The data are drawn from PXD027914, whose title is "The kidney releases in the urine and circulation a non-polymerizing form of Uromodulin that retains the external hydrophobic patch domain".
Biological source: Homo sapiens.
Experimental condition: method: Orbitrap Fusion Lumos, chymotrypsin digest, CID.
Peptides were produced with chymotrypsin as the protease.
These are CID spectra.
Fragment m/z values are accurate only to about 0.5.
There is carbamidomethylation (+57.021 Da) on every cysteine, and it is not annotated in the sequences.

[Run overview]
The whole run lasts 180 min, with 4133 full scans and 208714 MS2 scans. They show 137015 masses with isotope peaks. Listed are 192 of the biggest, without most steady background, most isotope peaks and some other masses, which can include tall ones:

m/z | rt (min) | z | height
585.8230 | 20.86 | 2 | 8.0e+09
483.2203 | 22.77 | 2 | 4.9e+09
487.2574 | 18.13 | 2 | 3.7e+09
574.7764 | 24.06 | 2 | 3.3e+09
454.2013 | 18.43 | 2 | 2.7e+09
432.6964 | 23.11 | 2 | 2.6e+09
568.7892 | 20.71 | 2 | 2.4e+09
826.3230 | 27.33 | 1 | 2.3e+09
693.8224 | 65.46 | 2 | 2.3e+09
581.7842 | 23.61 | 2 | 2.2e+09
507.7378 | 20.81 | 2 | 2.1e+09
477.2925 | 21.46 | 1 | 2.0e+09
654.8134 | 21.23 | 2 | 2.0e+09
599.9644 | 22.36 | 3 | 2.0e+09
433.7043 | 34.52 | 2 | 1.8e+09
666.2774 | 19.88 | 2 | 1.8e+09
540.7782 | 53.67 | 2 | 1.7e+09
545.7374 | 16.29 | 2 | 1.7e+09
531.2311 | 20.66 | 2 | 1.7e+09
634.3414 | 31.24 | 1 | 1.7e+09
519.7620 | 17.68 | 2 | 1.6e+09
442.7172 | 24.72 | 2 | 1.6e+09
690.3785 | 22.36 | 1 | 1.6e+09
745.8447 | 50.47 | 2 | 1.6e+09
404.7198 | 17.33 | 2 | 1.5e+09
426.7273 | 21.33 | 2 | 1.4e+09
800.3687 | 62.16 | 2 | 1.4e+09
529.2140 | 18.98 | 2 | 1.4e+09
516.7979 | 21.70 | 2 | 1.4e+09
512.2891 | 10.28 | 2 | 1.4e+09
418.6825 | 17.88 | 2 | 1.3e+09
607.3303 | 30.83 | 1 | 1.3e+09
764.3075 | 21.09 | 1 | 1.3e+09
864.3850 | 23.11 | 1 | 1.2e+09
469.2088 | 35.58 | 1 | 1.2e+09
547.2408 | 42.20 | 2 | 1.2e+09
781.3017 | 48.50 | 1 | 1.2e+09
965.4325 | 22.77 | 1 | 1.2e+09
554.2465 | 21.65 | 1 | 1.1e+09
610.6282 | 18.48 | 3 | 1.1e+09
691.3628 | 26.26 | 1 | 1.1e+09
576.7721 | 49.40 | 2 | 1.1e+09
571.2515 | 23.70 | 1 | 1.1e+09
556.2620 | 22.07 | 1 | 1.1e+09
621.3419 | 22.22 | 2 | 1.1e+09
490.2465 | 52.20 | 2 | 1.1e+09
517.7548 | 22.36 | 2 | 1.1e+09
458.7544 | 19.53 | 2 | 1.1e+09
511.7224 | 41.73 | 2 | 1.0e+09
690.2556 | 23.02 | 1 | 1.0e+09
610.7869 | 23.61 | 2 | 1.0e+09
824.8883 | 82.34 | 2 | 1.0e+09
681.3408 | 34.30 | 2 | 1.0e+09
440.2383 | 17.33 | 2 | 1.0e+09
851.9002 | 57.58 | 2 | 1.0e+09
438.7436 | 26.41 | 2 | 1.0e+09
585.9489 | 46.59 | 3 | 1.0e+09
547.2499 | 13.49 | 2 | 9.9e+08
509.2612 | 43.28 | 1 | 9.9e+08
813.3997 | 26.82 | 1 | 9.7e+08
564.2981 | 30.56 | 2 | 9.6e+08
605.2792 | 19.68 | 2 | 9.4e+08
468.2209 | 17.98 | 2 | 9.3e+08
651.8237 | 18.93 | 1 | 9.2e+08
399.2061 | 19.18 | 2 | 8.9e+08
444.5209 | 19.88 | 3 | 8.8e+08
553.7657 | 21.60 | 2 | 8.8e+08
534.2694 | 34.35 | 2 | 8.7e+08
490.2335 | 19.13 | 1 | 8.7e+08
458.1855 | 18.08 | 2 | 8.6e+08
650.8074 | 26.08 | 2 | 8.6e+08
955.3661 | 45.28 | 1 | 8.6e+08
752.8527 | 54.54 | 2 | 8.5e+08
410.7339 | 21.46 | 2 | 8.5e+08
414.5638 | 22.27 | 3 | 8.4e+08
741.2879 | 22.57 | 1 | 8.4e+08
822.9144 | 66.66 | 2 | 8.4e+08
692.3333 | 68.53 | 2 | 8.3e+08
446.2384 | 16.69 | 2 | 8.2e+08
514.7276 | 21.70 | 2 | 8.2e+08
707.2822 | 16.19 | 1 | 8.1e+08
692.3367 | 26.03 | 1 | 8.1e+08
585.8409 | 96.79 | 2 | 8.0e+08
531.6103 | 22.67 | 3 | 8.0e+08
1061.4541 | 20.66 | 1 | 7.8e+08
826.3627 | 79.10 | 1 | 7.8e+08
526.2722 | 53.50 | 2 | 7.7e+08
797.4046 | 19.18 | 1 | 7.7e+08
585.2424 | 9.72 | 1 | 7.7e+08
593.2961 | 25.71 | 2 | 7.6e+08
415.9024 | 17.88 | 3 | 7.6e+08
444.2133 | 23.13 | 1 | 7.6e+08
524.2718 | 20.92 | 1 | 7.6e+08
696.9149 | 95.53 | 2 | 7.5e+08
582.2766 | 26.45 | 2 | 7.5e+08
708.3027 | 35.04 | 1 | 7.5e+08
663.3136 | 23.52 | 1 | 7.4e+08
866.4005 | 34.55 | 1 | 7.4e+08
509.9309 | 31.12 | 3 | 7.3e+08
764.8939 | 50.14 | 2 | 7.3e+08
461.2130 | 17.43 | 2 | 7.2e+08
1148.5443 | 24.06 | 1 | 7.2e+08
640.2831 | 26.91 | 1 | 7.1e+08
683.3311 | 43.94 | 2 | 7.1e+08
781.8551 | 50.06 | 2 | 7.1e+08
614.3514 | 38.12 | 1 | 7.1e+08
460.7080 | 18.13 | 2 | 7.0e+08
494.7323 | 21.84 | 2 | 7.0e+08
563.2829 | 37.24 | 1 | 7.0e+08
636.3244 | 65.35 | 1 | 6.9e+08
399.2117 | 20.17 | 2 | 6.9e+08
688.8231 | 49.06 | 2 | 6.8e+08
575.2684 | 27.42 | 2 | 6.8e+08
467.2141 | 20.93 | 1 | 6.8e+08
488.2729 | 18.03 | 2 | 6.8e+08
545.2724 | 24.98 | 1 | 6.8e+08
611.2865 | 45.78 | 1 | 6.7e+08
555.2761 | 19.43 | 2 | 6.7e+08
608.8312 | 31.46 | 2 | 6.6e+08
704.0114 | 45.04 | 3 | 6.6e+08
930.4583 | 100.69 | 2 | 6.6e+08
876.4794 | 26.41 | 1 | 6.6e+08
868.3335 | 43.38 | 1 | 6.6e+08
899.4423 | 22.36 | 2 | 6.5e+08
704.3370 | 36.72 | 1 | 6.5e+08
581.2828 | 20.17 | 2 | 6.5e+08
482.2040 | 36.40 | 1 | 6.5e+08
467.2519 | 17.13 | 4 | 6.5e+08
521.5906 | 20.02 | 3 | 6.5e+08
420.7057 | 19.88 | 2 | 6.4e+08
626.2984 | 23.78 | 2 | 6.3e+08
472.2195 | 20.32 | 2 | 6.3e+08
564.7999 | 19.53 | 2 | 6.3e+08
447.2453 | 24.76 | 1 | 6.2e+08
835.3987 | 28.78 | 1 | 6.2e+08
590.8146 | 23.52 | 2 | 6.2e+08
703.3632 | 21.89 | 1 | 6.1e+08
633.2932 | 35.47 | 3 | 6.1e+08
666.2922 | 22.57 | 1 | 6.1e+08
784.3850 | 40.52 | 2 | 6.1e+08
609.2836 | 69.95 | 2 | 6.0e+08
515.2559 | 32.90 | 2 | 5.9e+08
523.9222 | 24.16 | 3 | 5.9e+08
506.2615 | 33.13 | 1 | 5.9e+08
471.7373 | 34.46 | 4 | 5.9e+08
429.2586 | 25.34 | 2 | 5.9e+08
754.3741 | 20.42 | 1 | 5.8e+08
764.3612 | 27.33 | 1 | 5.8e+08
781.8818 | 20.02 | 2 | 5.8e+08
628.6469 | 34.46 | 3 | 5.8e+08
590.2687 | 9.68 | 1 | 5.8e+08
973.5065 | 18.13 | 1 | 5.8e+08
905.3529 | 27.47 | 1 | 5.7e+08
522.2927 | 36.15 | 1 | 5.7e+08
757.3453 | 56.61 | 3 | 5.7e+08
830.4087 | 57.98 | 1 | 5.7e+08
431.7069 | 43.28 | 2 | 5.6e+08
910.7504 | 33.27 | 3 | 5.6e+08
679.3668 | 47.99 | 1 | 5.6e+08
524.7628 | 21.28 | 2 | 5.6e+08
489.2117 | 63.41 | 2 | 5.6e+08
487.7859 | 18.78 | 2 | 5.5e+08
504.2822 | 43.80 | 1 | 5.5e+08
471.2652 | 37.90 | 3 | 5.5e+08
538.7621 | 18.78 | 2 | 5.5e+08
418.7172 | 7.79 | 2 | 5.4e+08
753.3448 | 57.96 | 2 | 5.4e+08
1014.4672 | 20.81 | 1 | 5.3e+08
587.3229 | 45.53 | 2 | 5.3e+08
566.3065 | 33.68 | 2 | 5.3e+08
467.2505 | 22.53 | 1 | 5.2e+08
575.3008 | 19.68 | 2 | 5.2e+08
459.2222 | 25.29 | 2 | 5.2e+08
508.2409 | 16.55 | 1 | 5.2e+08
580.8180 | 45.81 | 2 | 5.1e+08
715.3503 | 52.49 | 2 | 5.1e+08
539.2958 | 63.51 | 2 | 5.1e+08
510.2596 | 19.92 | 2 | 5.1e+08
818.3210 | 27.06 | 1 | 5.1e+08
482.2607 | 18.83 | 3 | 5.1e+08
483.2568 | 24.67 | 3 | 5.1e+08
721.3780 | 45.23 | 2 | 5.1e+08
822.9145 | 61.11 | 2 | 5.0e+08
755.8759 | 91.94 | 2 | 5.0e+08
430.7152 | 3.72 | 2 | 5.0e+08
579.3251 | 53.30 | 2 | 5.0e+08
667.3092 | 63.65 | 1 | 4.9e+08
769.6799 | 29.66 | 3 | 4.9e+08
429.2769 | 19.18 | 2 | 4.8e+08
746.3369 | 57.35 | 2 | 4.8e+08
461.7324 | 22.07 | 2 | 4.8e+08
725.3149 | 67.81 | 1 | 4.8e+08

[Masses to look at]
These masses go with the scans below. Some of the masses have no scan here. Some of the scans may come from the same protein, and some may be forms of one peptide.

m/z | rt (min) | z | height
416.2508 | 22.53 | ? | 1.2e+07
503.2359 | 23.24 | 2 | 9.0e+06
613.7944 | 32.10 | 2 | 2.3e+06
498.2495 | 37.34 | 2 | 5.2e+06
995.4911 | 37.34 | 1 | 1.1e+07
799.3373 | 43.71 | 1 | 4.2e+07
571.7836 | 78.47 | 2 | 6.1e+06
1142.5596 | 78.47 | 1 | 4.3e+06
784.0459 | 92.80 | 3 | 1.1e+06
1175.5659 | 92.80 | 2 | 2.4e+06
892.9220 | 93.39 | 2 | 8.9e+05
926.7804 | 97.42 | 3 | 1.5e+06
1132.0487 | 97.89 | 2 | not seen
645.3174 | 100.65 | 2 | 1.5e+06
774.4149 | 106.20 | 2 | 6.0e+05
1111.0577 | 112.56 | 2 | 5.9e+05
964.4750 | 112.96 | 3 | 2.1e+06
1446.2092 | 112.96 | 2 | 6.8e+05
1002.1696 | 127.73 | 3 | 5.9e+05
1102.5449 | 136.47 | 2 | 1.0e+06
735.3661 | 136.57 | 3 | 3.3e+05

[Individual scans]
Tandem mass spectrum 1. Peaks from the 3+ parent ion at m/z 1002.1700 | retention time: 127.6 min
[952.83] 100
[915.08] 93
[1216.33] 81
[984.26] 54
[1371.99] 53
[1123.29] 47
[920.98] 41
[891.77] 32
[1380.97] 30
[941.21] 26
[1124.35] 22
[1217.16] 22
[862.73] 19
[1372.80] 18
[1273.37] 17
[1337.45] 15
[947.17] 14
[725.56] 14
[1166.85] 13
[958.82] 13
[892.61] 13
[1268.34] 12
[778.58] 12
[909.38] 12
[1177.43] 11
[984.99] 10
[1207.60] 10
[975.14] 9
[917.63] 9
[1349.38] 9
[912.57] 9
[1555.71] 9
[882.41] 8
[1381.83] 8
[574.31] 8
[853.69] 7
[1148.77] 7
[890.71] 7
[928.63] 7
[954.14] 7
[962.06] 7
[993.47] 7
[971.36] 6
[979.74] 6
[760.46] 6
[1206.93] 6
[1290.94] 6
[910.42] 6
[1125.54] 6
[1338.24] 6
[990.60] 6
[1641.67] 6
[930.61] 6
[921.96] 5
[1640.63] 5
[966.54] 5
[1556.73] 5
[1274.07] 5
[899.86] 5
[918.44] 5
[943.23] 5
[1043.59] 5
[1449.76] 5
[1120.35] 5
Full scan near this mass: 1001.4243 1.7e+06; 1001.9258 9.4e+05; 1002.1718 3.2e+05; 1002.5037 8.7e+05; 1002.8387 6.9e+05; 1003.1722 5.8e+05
Peaks accounted for: 574.31 -> y_5, 725.56 -> y_14++, 760.46 -> y_7, 778.58 -> b_20++, 912.57 -> y_18++, 941.21 -> y_19++, 1120.35 -> y_23++, 1123.29 -> b_27++, 1148.77 -> y_24++, 1166.85 -> b_28++, 1177.43 -> y_25++, 1216.33 -> b_29++, 1273.37 -> b_30++, 1290.94 -> y_28++, 1337.45 -> b_31++, 1371.99 -> b_32-H2O++, 1380.97 -> b_32++, 1449.76 -> y_14, 1555.71 -> b_20, 1556.73 -> b_20 isotope
Peptide call: GGPGGVGGLGGPGGFGPGGYPGGIHEVSVNQSLL - good
Protein: Keratin, type II cytoskeletal 2 epidermal (KRT2, P35908) (or a close relative), a common contaminant

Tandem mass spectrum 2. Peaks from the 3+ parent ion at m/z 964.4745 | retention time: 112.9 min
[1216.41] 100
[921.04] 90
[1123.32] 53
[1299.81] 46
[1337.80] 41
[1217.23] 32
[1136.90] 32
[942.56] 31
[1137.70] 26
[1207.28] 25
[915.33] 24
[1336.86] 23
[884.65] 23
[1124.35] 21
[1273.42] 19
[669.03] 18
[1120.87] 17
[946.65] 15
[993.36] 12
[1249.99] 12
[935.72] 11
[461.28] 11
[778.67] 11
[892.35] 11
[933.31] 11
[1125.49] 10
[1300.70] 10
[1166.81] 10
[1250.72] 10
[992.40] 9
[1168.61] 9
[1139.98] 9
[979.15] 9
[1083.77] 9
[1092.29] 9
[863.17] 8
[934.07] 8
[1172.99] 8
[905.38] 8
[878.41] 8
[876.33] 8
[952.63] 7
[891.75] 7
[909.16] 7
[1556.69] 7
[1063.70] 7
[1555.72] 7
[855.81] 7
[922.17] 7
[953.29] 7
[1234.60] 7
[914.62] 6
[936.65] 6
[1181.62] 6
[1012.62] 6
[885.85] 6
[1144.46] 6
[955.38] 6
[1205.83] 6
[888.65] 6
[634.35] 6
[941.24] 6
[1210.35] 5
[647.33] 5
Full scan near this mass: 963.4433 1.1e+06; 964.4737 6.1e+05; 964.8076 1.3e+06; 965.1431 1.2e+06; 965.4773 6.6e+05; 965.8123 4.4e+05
Compared with scan 1, this peptide measures about 113.09 Da lighter. The peaks in common include that scan's b_20, b_20++, b_27++, b_28++, b_29++ and b_30++. Moved by the same mass, divided by the ion's charge: scan 1's y_5 to 461.28 (y_4 here), y_7 to 647.33 (y_6 here), y_14 to 1336.86 (y_13 here), y_19++ to 884.65 (y_18++ here), y_23++ to 1063.70 (y_22++ here).
Peaks accounted for: 461.28 -> y_4, 634.35 -> b_9-H2O, 647.33 -> y_6, 778.67 -> b_20++, 884.65 -> y_18++, 1012.62 -> y_9, 1063.70 -> y_22++, 1092.29 -> y_23++, 1120.87 -> y_24++, 1123.32 -> b_27++, 1166.81 -> b_28++, 1181.62 -> b_16, 1205.83 -> y_26++, 1207.28 -> b_29-H2O++, 1216.41 -> b_29++, 1273.42 -> b_30++, 1336.86 -> y_13, 1555.72 -> b_20, 1556.69 -> y_15
Peptide call: GGPGGVGGLGGPGGFGPGGYPGGIHEVSVNQSL - firm
Protein: Keratin, type II cytoskeletal 2 epidermal (KRT2, P35908) (or a close relative), a common contaminant

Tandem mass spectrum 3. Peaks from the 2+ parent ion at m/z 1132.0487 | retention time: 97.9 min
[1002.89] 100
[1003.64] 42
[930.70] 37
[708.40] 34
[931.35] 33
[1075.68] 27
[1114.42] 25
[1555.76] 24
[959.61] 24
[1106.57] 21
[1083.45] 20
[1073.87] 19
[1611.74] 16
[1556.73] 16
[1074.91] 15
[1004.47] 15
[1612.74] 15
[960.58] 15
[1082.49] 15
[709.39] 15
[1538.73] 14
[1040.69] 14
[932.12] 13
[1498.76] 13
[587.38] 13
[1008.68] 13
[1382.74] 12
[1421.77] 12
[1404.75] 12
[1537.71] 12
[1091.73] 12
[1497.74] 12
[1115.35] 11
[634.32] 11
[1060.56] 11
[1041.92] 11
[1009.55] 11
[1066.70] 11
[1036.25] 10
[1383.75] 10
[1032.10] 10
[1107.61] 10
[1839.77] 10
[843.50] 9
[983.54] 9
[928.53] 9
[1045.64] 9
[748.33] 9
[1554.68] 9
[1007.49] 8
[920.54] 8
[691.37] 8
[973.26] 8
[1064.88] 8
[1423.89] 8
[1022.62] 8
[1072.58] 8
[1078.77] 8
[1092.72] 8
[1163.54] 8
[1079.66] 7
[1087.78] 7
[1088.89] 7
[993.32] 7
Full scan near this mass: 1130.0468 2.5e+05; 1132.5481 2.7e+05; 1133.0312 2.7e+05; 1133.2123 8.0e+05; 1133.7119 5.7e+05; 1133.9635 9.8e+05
Against scan 2, the neutral mass is about 628.32 Da lighter. The peaks in common include scan 2's b_20. Shifted by that mass: that scan's y_13 to 708.40 (y_7 here), y_15 to 928.53 (y_9 here).
Peaks accounted for: 634.32 -> b_9-H2O, 691.37 -> b_10-H2O, 708.40 -> y_7, 709.39 -> b_10, 748.33 -> b_11-H2O, 920.54 -> b_13, 928.53 -> y_9, 1082.49 -> y_11, 1106.57 -> b_15-H2O, 1107.61 -> b_15-H2O isotope, 1163.54 -> b_16-H2O, 1497.74 -> y_16, 1498.76 -> y_16 isotope, 1537.71 -> b_20-H2O, 1554.68 -> y_17, 1555.76 -> b_20, 1556.73 -> b_20 isotope, 1611.74 -> y_18, 1612.74 -> y_18 isotope
Peptide call: GGPGGVGGLGGPGGFGPGGYPGGIHEV - good
Protein: Keratin, type II cytoskeletal 2 epidermal (KRT2, P35908) (or a close relative), a common contaminant

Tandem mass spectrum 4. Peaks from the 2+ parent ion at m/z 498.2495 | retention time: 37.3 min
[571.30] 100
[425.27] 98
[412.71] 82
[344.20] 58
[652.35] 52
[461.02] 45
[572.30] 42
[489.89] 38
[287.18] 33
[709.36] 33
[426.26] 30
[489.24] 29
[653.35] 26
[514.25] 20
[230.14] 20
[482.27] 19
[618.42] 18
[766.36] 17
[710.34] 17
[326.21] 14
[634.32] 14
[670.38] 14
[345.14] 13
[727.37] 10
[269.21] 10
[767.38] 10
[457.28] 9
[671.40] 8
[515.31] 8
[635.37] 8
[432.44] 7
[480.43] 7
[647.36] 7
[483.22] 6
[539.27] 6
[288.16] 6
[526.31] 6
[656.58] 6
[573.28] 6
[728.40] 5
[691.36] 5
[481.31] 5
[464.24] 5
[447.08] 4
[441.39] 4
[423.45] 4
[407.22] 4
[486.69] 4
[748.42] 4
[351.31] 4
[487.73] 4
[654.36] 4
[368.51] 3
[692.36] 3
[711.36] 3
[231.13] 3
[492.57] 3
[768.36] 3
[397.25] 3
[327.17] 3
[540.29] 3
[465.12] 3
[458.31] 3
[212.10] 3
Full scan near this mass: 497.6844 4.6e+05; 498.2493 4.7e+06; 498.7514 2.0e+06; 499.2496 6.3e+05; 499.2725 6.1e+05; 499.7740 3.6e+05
Against scan 3, the neutral mass is about 1267.60 Da lighter. Shared peaks include that scan's b_10. Moved by the same mass: scan 3's y_16 to 230.14 (y_3 here), y_17 to 287.18 (y_4 here), y_18 to 344.20 (y_5 here).
Peaks accounted for: 230.14 -> y_3, 269.21 -> b_4, 287.18 -> y_4, 326.21 -> b_5, 344.20 -> y_5, 397.25 -> a_6, 407.22 -> b_6-H2O, 425.27 -> b_6, 426.26 -> b_6 isotope, 457.28 -> y_6, 458.31 -> y_6 isotope, 464.24 -> b_7-H2O, 482.27 -> b_7, 483.22 -> b_7 isotope, 489.24 -> prec-H2O++, 514.25 -> y_7, 515.31 -> y_7 isotope, 539.27 -> b_8, 540.29 -> b_8 isotope, 571.30 -> y_8, 572.30 -> y_8 isotope, 634.32 -> b_9-H2O, 652.35 -> b_9, 653.35 -> b_9 isotope, 670.38 -> y_9, 691.36 -> b_10-H2O, 709.36 -> b_10, 710.34 -> b_10 isotope, 727.37 -> y_10, 728.40 -> y_10 isotope, 748.42 -> b_11-H2O, 766.36 -> b_11, 767.38 -> b_11 isotope
Peptide call: GGPGGVGGLGGPGG - firm
Protein: Keratin, type II cytoskeletal 2 epidermal (KRT2, P35908) (or a close relative), a common contaminant

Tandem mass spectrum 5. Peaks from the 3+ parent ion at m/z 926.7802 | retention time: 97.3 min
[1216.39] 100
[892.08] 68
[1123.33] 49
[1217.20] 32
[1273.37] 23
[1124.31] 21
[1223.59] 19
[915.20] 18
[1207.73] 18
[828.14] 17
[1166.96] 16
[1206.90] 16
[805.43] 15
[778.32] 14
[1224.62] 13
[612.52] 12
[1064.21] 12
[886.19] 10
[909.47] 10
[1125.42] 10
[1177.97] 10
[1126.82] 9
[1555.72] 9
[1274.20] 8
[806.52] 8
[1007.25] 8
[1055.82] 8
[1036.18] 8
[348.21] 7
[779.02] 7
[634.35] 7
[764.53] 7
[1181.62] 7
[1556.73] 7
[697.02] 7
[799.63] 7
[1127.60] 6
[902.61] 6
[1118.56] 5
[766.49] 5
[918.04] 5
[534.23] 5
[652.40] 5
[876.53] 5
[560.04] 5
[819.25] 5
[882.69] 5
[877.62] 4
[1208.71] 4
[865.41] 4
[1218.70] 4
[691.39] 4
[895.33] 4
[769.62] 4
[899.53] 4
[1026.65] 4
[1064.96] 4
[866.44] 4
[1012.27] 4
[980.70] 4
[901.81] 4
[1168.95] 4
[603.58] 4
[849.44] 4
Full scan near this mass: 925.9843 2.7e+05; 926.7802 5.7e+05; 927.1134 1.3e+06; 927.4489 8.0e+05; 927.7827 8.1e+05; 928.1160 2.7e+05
Against scan 2, this peptide measures about 113.08 Da lighter. Recurring here: scan 2's b_16, b_20, b_20++, b_27++, b_28++, b_29++ and b_30++. Shifted by that mass, divided by the ion's charge: scan 2's y_4 to 348.21 (y_3 here), y_6 to 534.23 (y_5 here), y_9 to 899.53 (y_8 here), y_13 to 1223.59 (y_12 here), y_18++ to 828.14 (y_17++ here).
Peaks accounted for: 348.21 -> y_3, 534.23 -> y_5, 612.52 -> y_12++, 634.35 -> b_9-H2O, 652.40 -> b_9, 691.39 -> b_10-H2O, 697.02 -> b_19++, 766.49 -> b_11, 778.32 -> b_20++, 799.63 -> y_16++, 828.14 -> y_17++, 899.53 -> y_8, 1007.25 -> y_21++, 1064.21 -> y_23++, 1123.33 -> b_27++, 1126.82 -> y_11, 1166.96 -> b_28++, 1177.97 -> y_26++, 1181.62 -> b_16, 1216.39 -> b_29++, 1223.59 -> y_12, 1224.62 -> y_12 isotope, 1273.37 -> b_30++, 1555.72 -> b_20, 1556.73 -> b_20 isotope
Peptide call: GGPGGVGGLGGPGGFGPGGYPGGIHEVSVNQS - good
Protein: Keratin, type II cytoskeletal 2 epidermal (KRT2, P35908) (or a close relative), a common contaminant

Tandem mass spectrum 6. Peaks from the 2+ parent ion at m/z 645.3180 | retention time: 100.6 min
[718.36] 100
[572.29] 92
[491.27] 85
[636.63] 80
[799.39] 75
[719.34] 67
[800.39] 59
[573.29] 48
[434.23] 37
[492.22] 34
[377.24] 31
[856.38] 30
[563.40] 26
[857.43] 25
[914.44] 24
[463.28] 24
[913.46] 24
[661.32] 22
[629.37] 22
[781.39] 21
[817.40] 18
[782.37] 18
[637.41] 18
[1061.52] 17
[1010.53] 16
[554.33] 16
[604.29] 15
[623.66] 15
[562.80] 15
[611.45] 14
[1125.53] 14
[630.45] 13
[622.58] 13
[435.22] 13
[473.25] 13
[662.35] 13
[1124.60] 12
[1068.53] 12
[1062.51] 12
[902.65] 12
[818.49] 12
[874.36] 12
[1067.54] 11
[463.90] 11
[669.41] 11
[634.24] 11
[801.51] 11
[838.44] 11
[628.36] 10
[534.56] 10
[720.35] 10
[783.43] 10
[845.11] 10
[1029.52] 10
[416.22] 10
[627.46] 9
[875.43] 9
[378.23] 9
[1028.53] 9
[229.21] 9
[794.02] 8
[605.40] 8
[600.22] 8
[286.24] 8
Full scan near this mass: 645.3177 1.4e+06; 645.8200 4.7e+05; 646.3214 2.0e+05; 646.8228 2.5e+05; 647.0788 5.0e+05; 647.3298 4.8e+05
Peaks accounted for: 377.24 -> y_4, 378.23 -> y_4 isotope, 416.22 -> b_5, 434.23 -> y_5, 435.22 -> y_5 isotope, 473.25 -> b_6, 491.27 -> y_6, 492.22 -> y_6 isotope, 554.33 -> b_7-H2O, 572.29 -> b_7, 604.29 -> y_7, 605.40 -> y_7 isotope, 629.37 -> b_8, 636.63 -> prec-H2O++, 661.32 -> y_8, 662.35 -> y_8 isotope, 718.36 -> y_9, 781.39 -> b_10-H2O, 799.39 -> b_10, 817.40 -> y_10, 818.49 -> y_10 isotope, 838.44 -> b_11-H2O, 856.38 -> b_11, 874.36 -> y_11, 913.46 -> b_12, 1010.53 -> b_13, 1028.53 -> y_13, 1067.54 -> b_14, 1124.60 -> b_15
Peptide call: FGGPGGVGGLGGPGGF - firm
Protein: Keratin, type II cytoskeletal 2 epidermal (KRT2, P35908) (or a close relative), a common contaminant

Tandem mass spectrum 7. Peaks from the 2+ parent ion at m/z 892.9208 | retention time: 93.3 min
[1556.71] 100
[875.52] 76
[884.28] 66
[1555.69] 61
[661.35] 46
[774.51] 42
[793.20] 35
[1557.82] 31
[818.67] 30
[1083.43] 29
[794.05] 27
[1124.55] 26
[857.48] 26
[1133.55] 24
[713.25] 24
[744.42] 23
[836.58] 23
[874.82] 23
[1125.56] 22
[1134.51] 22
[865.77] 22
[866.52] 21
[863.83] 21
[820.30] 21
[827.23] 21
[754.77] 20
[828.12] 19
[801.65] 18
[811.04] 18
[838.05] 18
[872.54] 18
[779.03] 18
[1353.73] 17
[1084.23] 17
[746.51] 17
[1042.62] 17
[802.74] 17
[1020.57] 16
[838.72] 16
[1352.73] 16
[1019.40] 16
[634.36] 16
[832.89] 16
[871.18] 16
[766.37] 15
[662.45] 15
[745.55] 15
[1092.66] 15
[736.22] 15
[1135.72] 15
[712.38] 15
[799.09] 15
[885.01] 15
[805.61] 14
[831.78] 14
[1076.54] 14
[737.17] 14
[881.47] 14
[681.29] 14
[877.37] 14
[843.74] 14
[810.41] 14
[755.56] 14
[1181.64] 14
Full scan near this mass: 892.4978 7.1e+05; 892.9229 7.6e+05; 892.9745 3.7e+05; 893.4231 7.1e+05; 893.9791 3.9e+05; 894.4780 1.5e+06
Compared with scan 3, this peptide measures about 478.26 Da lighter. Recurring here: scan 3's b_20. Moved by the same mass: scan 3's y_16 to 1019.40 (y_12 here), y_17 to 1076.54 (y_13 here), y_18 to 1133.55 (y_14 here).
Peaks accounted for: 634.36 -> b_9-H2O, 661.35 -> y_8, 662.45 -> y_8 isotope, 766.37 -> b_11, 884.28 -> prec-H2O++, 1019.40 -> y_12, 1076.54 -> y_13, 1124.55 -> b_15, 1125.56 -> b_15 isotope, 1133.55 -> y_14, 1134.51 -> y_14 isotope, 1181.64 -> b_16, 1555.69 -> b_20
Peptide call: GGPGGVGGLGGPGGFGPGGYPGG - good
Protein: Keratin, type II cytoskeletal 2 epidermal (KRT2, P35908) (or a close relative), a common contaminant

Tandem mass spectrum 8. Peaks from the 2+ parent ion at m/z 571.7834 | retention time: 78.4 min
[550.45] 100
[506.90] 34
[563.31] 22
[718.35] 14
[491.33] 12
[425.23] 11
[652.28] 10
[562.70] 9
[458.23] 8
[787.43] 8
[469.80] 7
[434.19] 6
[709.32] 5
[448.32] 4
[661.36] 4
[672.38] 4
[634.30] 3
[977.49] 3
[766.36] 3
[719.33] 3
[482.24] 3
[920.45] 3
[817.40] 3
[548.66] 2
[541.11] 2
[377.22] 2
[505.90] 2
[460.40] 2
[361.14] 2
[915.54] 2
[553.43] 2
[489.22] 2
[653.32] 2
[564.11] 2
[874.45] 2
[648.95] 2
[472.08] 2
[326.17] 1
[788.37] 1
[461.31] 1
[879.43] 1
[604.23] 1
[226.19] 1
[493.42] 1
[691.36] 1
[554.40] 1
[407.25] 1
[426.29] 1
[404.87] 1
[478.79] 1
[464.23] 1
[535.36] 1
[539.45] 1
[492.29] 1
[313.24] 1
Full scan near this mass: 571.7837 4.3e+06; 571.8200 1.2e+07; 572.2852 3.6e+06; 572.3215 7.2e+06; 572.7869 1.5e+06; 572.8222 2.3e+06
Compared with scan 4, this peptide measures about 147.07 Da heavier. The peaks in common include scan 4's b_6, b_7, b_9, b_10 and b_11. Moved by the same mass: scan 4's y_3 to 377.22 (y_4 here), y_4 to 434.19 (y_5 here), y_5 to 491.33 (y_6 here), y_7 to 661.36 (y_8 here), y_8 to 718.35 (y_9 here).
Peaks accounted for: 377.22 -> y_4, 425.23 -> b_6, 426.29 -> b_6 isotope, 434.19 -> y_5, 482.24 -> b_7, 491.33 -> y_6, 492.29 -> y_6 isotope, 562.70 -> prec-H2O++, 634.30 -> b_9-H2O, 652.28 -> b_9, 653.32 -> b_9 isotope, 661.36 -> y_8, 709.32 -> b_10, 718.35 -> y_9, 719.33 -> y_9 isotope, 766.36 -> b_11, 817.40 -> y_10, 920.45 -> b_13, 977.49 -> b_14
Peptide call: GGPGGVGGLGGPGGF - firm
Protein: Keratin, type II cytoskeletal 2 epidermal (KRT2, P35908) (or a close relative), a common contaminant

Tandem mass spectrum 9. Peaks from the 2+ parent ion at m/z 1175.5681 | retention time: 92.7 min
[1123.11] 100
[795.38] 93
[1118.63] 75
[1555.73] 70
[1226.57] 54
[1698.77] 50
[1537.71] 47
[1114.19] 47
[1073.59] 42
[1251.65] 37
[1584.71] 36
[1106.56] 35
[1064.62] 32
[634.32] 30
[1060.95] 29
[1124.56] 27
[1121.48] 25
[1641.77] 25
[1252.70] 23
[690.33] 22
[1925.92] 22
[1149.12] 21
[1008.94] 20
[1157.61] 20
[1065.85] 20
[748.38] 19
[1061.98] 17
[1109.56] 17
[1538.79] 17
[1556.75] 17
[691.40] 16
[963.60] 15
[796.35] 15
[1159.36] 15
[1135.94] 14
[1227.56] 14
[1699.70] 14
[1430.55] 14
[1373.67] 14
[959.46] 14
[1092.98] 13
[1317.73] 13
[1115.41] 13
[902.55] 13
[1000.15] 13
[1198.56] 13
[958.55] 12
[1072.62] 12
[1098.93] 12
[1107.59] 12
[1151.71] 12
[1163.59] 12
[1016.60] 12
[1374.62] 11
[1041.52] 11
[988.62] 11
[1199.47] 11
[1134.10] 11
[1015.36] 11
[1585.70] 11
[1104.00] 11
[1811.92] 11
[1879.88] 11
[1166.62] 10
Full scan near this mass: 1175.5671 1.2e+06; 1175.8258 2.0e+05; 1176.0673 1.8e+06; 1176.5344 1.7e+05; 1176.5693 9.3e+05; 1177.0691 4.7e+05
Relative to scan 3, this peptide measures about 87.04 Da heavier. Recurring here: that scan's b_20. Moved by the same mass: scan 3's y_7 to 795.38 (y_8 here), y_9 to 1015.36 (y_10 here), y_16 to 1584.71 (y_17 here), y_17 to 1641.77 (y_18 here), y_18 to 1698.77 (y_19 here).
Peaks accounted for: 634.32 -> b_9-H2O, 748.38 -> b_11-H2O, 795.38 -> y_8, 796.35 -> y_8 isotope, 958.55 -> y_9, 959.46 -> b_14-H2O, 963.60 -> y_22++, 1008.94 -> b_25++, 1015.36 -> y_10, 1041.52 -> y_24++, 1072.62 -> y_11, 1073.59 -> b_26++, 1106.56 -> b_15-H2O, 1107.59 -> b_15-H2O isotope, 1118.63 -> y_26++, 1123.11 -> b_27++, 1124.56 -> b_15, 1163.59 -> b_16-H2O, 1166.62 -> prec-H2O++, 1226.57 -> y_13, 1227.56 -> y_13 isotope, 1373.67 -> y_14, 1430.55 -> y_15, 1537.71 -> b_20-H2O, 1538.79 -> b_20-H2O isotope, 1555.73 -> b_20, 1556.75 -> b_20 isotope, 1584.71 -> y_17, 1585.70 -> y_17 isotope, 1641.77 -> y_18, 1698.77 -> y_19, 1699.70 -> y_19 isotope, 1811.92 -> y_20, 1879.88 -> b_24, 1925.92 -> y_22
Peptide call: GGPGGVGGLGGPGGFGPGGYPGGIHEVS - firm
Protein: Keratin, type II cytoskeletal 2 epidermal (KRT2, P35908) (or a close relative), a common contaminant

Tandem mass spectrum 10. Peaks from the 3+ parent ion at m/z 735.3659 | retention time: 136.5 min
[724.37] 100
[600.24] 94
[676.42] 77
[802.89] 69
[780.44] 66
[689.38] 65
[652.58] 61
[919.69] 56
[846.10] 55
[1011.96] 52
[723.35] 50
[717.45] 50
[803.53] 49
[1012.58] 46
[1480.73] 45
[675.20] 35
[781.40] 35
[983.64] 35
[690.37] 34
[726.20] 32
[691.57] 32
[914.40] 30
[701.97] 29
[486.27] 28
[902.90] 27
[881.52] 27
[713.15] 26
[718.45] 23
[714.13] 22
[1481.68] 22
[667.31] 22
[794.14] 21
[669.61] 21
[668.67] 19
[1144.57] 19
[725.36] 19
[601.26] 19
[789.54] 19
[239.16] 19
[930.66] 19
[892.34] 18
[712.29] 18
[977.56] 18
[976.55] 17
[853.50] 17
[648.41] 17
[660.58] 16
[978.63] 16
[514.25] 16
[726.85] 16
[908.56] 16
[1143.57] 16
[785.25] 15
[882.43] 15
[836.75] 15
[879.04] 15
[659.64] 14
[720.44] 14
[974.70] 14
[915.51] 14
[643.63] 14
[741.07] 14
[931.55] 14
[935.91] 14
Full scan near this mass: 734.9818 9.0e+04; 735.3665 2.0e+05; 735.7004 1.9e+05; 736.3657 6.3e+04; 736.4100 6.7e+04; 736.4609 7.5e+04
Peaks accounted for: 239.16 -> y_2, 514.25 -> y_4, 600.24 -> b_5, 601.26 -> b_5 isotope, 667.31 -> b_12-H2O++, 676.42 -> b_12++, 724.37 -> y_6, 725.36 -> y_6 isotope, 741.07 -> b_13++, 780.44 -> b_14-H2O++, 789.54 -> b_14++, 794.14 -> y_14-H2O++, 802.89 -> y_14++, 846.10 -> b_15++, 853.50 -> y_7, 914.40 -> b_8, 915.51 -> b_8 isotope, 919.69 -> b_16++, 974.70 -> b_17-H2O++ or y_17-NH3++, 983.64 -> b_17++, 1011.96 -> b_18++, 1480.73 -> b_13, 1481.68 -> b_13 isotope
Peptide call: (pyro)-QQM(ox)NVGTRPINLEPIFQGY - firm
Protein: Keratin, type II cytoskeletal 2 epidermal (KRT2, P35908) (or a close relative), a common contaminant

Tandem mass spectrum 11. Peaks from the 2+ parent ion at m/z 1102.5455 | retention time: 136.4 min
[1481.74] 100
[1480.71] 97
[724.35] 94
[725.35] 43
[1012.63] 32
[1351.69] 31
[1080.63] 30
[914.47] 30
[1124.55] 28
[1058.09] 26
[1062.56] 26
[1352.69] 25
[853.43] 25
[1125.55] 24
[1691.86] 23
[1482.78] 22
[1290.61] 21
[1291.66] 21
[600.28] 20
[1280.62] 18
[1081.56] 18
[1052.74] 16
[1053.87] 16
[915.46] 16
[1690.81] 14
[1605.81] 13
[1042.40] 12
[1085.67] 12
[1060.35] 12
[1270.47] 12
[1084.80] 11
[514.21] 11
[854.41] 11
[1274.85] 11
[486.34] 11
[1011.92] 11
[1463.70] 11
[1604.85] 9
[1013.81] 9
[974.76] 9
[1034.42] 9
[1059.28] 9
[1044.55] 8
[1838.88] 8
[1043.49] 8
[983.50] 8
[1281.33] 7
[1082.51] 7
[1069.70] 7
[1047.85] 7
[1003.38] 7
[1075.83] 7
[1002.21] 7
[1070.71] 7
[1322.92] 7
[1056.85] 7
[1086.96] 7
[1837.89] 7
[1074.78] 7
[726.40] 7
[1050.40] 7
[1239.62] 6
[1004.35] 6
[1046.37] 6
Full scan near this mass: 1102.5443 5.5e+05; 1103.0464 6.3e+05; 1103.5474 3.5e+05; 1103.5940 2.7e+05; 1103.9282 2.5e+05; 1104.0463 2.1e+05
Same neutral mass as scan 10, in a different charge state and at about the same time. Shared peaks include that scan's b_5, b_8, b_13, y_4, y_6 and y_7.
Peaks accounted for: 514.21 -> y_4, 600.28 -> b_5, 724.35 -> y_6, 725.35 -> y_6 isotope, 853.43 -> y_7, 854.41 -> y_7 isotope, 914.47 -> b_8, 915.46 -> b_8 isotope, 1062.56 -> y_9-H2O, 1080.63 -> y_9, 1081.56 -> y_9 isotope, 1124.55 -> b_10, 1125.55 -> b_10 isotope, 1290.61 -> y_11, 1291.66 -> y_11 isotope, 1351.69 -> b_12, 1352.69 -> b_12 isotope, 1463.70 -> b_13-NH3, 1480.71 -> b_13, 1481.74 -> b_13 isotope, 1604.85 -> y_14, 1690.81 -> b_15, 1837.89 -> b_16, 1838.88 -> b_16 isotope
Peptide call: (pyro)-QQM(ox)NVGTRPINLEPIFQGY - firm
Protein: Keratin, type II cytoskeletal 2 epidermal (KRT2, P35908) (or a close relative), a common contaminant

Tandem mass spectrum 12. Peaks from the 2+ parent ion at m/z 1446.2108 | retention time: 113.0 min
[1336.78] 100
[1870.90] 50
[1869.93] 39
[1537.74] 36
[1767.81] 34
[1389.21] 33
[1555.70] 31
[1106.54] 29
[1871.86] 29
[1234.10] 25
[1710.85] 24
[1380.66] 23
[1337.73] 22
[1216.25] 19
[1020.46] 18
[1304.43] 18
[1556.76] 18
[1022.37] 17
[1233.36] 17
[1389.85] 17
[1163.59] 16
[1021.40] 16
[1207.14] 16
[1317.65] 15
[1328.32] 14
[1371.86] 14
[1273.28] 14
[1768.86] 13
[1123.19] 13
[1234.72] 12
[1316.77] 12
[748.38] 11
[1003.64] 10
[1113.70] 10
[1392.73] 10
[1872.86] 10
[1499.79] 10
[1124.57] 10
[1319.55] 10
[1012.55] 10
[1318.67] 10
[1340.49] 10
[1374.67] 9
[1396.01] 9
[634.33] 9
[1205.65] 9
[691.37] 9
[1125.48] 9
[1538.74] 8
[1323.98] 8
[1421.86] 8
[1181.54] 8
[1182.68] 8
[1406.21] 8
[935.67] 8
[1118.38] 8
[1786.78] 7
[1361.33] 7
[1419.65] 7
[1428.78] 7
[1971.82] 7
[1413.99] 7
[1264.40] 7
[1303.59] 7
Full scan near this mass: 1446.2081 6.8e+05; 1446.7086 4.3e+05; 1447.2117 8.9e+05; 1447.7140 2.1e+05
Same neutral mass as scan 2, at another charge and at about the same time. Shared peaks include that scan's b_20, b_27++, b_29++, b_30++, y_9, y_13, y_15 and y_26++.
Peaks accounted for: 634.33 -> b_9-H2O, 691.37 -> b_10-H2O, 748.38 -> b_11-H2O, 1012.55 -> y_9, 1106.54 -> b_15-H2O, 1123.19 -> b_27++, 1124.57 -> b_15, 1163.59 -> b_16-H2O, 1181.54 -> b_16, 1205.65 -> y_26++, 1216.25 -> b_29++, 1234.10 -> y_27++, 1273.28 -> b_30++, 1317.65 -> b_18-H2O, 1319.55 -> y_13-NH3, 1336.78 -> y_13, 1337.73 -> y_13 isotope, 1374.67 -> b_19-H2O, 1389.21 -> y_31++, 1392.73 -> b_19, 1499.79 -> y_14, 1537.74 -> b_20-H2O, 1555.70 -> b_20, 1556.76 -> y_15, 1710.85 -> y_17, 1767.81 -> y_18, 1768.86 -> y_18 isotope, 1971.82 -> y_20
Peptide call: GGPGGVGGLGGPGGFGPGGYPGGIHEVSVNQSL - firm
Protein: Keratin, type II cytoskeletal 2 epidermal (KRT2, P35908) (or a close relative), a common contaminant

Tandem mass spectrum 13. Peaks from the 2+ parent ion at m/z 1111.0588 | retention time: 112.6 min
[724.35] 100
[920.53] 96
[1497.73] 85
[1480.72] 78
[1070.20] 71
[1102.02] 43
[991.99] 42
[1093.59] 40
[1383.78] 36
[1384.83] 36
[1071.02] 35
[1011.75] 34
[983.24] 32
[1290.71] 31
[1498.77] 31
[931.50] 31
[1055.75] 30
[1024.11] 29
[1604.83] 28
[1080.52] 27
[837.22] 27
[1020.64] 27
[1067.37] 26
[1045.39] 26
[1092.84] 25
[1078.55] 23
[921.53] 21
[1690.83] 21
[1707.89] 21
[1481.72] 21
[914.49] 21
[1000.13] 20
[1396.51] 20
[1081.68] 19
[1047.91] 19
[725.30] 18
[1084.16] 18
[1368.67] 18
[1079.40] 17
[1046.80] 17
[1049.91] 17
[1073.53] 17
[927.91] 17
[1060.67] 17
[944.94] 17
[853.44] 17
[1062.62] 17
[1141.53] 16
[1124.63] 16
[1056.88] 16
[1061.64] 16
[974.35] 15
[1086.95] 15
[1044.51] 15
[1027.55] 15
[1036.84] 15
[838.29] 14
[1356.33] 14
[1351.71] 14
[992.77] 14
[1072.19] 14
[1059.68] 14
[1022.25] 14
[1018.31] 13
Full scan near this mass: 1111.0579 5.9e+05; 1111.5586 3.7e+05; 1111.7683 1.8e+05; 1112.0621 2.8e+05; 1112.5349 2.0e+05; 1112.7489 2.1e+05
Compared with scan 11, this peptide measures about 17.03 Da heavier. Shared peaks include that scan's y_6, y_7, y_9, y_11 and y_14. Moved by the same mass: scan 11's b_8 to 931.50, b_10 to 1141.53, b_12 to 1368.67, b_13 to 1497.73, b_15 to 1707.89.
Peaks accounted for: 724.35 -> y_6, 725.30 -> y_6 isotope, 853.44 -> y_7, 914.49 -> b_8-NH3, 931.50 -> b_8, 983.24 -> y_17++, 991.99 -> b_17++, 1020.64 -> b_18++, 1080.52 -> y_9, 1081.68 -> y_9 isotope, 1102.02 -> prec-H2O++, 1124.63 -> b_10-NH3, 1141.53 -> b_10, 1290.71 -> y_11, 1351.71 -> b_12-NH3, 1368.67 -> b_12, 1480.72 -> b_13-NH3, 1481.72 -> b_13-NH3 isotope, 1497.73 -> b_13, 1498.77 -> b_13 isotope, 1604.83 -> y_14, 1690.83 -> b_15-NH3, 1707.89 -> b_15
Peptide call: QQM(ox)NVGTRPINLEPIFQGY - firm
Protein: Keratin, type II cytoskeletal 2 epidermal (KRT2, P35908) (or a close relative), a common contaminant

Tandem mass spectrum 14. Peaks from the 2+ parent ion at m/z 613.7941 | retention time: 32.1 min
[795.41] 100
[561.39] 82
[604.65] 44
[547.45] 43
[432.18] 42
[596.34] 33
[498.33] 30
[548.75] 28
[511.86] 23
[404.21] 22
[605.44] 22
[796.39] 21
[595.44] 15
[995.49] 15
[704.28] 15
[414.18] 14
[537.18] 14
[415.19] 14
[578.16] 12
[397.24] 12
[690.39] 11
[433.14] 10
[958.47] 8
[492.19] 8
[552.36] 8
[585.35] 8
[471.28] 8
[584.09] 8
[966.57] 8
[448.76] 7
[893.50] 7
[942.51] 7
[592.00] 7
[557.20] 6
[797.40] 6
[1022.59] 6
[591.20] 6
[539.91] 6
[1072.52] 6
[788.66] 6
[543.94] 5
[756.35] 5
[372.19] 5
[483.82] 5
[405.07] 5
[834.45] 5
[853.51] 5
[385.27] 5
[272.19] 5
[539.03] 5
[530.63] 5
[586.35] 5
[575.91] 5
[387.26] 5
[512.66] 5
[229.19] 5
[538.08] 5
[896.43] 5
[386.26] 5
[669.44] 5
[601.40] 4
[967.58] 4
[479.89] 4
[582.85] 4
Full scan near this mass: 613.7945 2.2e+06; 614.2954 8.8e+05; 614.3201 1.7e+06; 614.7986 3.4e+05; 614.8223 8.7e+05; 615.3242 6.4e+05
Against scan 9, the neutral mass is about 1123.55 Da lighter. The peaks in common include scan 9's y_8, y_9 and y_11. Shifted by that mass, divided by the ion's charge: scan 9's b_20 to 432.18 (b_5 here), b_24 to 756.35 (b_9 here), b_26++ to 511.86 (b_11++ here), b_27++ to 561.39 (b_12++ here), y_24++ to 479.89 (y_9++ here).
Peaks accounted for: 404.21 -> a_5, 414.18 -> b_5-H2O, 432.18 -> b_5, 433.14 -> b_5 isotope, 471.28 -> y_4, 479.89 -> y_9++, 511.86 -> b_11++, 537.18 -> y_11++, 561.39 -> b_12++, 585.35 -> y_12++, 604.65 -> prec-H2O++, 756.35 -> b_9, 795.41 -> y_8, 796.39 -> y_8 isotope, 893.50 -> b_10, 958.47 -> y_9, 1022.59 -> b_11, 1072.52 -> y_11
Peptide call: GPGGYPGGIHEVS - firm
Protein: Keratin, type II cytoskeletal 2 epidermal (KRT2, P35908) (or a close relative), a common contaminant

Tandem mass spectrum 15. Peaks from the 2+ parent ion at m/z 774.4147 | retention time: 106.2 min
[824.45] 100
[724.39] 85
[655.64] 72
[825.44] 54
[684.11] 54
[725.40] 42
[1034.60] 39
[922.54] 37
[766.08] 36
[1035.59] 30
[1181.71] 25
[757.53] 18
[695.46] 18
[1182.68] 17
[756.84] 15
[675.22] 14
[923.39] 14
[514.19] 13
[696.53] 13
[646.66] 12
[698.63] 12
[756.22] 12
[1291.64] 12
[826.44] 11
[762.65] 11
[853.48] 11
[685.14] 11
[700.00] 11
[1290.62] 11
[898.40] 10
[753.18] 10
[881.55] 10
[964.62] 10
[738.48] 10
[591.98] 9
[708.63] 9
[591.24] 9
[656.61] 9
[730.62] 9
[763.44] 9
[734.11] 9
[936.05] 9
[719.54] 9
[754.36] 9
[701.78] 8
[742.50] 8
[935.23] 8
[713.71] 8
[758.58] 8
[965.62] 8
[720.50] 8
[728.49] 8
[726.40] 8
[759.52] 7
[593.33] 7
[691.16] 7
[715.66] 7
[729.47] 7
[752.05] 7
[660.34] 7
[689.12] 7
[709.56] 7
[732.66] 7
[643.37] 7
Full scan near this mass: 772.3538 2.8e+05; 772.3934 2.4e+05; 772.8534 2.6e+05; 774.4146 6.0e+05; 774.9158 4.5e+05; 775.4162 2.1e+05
Against scan 13, this peptide measures about 673.29 Da lighter. The peaks in common include scan 13's y_6, y_7 and y_11. Moved by the same mass, divided by the ion's charge: that scan's b_12 to 695.46 (b_6 here), b_13 to 824.45 (b_7 here), b_15 to 1034.60 (b_9 here), b_17++ to 655.64 (b_11++ here), b_18++ to 684.11 (b_12++ here).
Peaks accounted for: 514.19 -> y_4, 655.64 -> b_11++, 684.11 -> b_12++, 695.46 -> b_6, 724.39 -> y_6, 725.40 -> y_6 isotope, 824.45 -> b_7, 825.44 -> b_7 isotope, 853.48 -> y_7, 1034.60 -> b_9, 1035.59 -> b_9 isotope, 1181.71 -> b_10, 1182.68 -> b_10 isotope, 1290.62 -> y_11, 1291.64 -> b_11-H2O
Peptide call: TRPINLEPIFQGY - firm
Protein: Keratin, type II cytoskeletal 2 epidermal (KRT2, P35908) (or a close relative), a common contaminant

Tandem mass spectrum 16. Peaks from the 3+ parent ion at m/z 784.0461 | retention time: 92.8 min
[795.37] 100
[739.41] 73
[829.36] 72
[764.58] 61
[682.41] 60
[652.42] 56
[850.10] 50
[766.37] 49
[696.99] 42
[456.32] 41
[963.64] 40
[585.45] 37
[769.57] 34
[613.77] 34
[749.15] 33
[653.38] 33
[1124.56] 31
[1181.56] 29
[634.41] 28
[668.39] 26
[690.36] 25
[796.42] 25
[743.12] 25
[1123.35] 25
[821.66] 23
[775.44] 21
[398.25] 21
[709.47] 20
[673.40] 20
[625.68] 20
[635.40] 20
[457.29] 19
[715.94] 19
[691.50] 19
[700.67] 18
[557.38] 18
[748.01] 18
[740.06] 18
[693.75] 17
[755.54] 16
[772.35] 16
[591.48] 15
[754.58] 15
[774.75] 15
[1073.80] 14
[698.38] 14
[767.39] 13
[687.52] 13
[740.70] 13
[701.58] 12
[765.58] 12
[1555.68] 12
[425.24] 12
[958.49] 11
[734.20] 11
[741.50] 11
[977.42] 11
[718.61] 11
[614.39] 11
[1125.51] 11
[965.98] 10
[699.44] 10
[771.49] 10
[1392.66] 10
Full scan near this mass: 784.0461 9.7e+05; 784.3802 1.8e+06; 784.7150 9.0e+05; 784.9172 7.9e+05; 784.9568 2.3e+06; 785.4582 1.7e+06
The same neutral mass as scan 9, in a different charge state and at about the same time. Recurring here: scan 9's b_15, b_20, b_26++, b_27++, y_8, y_9 and y_22++.
Peaks accounted for: 398.25 -> y_8++, 425.24 -> b_6, 585.45 -> y_12++, 591.48 -> b_16++, 613.77 -> y_13++, 634.41 -> b_9-H2O, 652.42 -> b_9, 668.39 -> b_18++, 687.52 -> y_14++, 696.99 -> b_19++, 698.38 -> y_7, 709.47 -> b_10, 715.94 -> y_15++, 766.37 -> b_11, 767.39 -> b_11 isotope, 769.57 -> b_20-H2O++, 795.37 -> y_8, 796.42 -> y_8 isotope, 821.66 -> y_18++, 850.10 -> y_19++, 958.49 -> y_9, 963.64 -> y_22++, 977.42 -> b_14, 1073.80 -> b_26++, 1123.35 -> b_27++, 1124.56 -> b_15, 1125.51 -> b_15 isotope, 1181.56 -> b_16, 1392.66 -> b_19, 1555.68 -> b_20
Peptide call: GGPGGVGGLGGPGGFGPGGYPGGIHEVS - good
Protein: Keratin, type II cytoskeletal 2 epidermal (KRT2, P35908) (or a close relative), a common contaminant

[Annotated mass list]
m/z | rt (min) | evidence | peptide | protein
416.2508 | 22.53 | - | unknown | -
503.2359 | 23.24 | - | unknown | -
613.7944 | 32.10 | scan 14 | GPGGYPGGIHEVS | KRT2 (or a close relative), a contaminant
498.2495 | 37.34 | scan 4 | GGPGGVGGLGGPGG | KRT2 (or a close relative), a contaminant
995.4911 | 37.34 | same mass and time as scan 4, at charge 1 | GGPGGVGGLGGPGG | KRT2 (or a close relative), a contaminant
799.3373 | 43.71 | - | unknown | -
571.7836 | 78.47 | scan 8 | GGPGGVGGLGGPGGF | KRT2 (or a close relative), a contaminant
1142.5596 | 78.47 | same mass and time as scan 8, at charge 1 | GGPGGVGGLGGPGGF | KRT2 (or a close relative), a contaminant
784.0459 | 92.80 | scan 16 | GGPGGVGGLGGPGGFGPGGYPGGIHEVS | KRT2 (or a close relative), a contaminant
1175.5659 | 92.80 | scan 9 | GGPGGVGGLGGPGGFGPGGYPGGIHEVS | KRT2 (or a close relative), a contaminant
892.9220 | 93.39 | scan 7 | GGPGGVGGLGGPGGFGPGGYPGG | KRT2 (or a close relative), a contaminant
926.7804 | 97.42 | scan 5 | GGPGGVGGLGGPGGFGPGGYPGGIHEVSVNQS | KRT2 (or a close relative), a contaminant
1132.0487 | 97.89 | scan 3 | GGPGGVGGLGGPGGFGPGGYPGGIHEV | KRT2 (or a close relative), a contaminant
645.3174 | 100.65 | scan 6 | FGGPGGVGGLGGPGGF | KRT2 (or a close relative), a contaminant
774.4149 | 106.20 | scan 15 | TRPINLEPIFQGY | KRT2 (or a close relative), a contaminant
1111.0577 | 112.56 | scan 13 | QQM(ox)NVGTRPINLEPIFQGY | KRT2 (or a close relative), a contaminant
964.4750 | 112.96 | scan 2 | GGPGGVGGLGGPGGFGPGGYPGGIHEVSVNQSL | KRT2 (or a close relative), a contaminant
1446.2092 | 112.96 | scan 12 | GGPGGVGGLGGPGGFGPGGYPGGIHEVSVNQSL | KRT2 (or a close relative), a contaminant
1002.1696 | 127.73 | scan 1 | GGPGGVGGLGGPGGFGPGGYPGGIHEVSVNQSLL | KRT2 (or a close relative), a contaminant
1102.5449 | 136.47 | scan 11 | (pyro)-QQM(ox)NVGTRPINLEPIFQGY | KRT2 (or a close relative), a contaminant
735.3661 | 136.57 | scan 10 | (pyro)-QQM(ox)NVGTRPINLEPIFQGY | KRT2 (or a close relative), a contaminant

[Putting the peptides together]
- Scans 1, 2, 3, 4, 5, 6, 7, 8, 9, 10, 11, 12, 13, 14, 15 and 16: 12 peptides of Keratin, type II cytoskeletal 2 epidermal (KRT2, P35908), a common contaminant. These scans cover residues 126-160 and 214-232 of its 639 residues.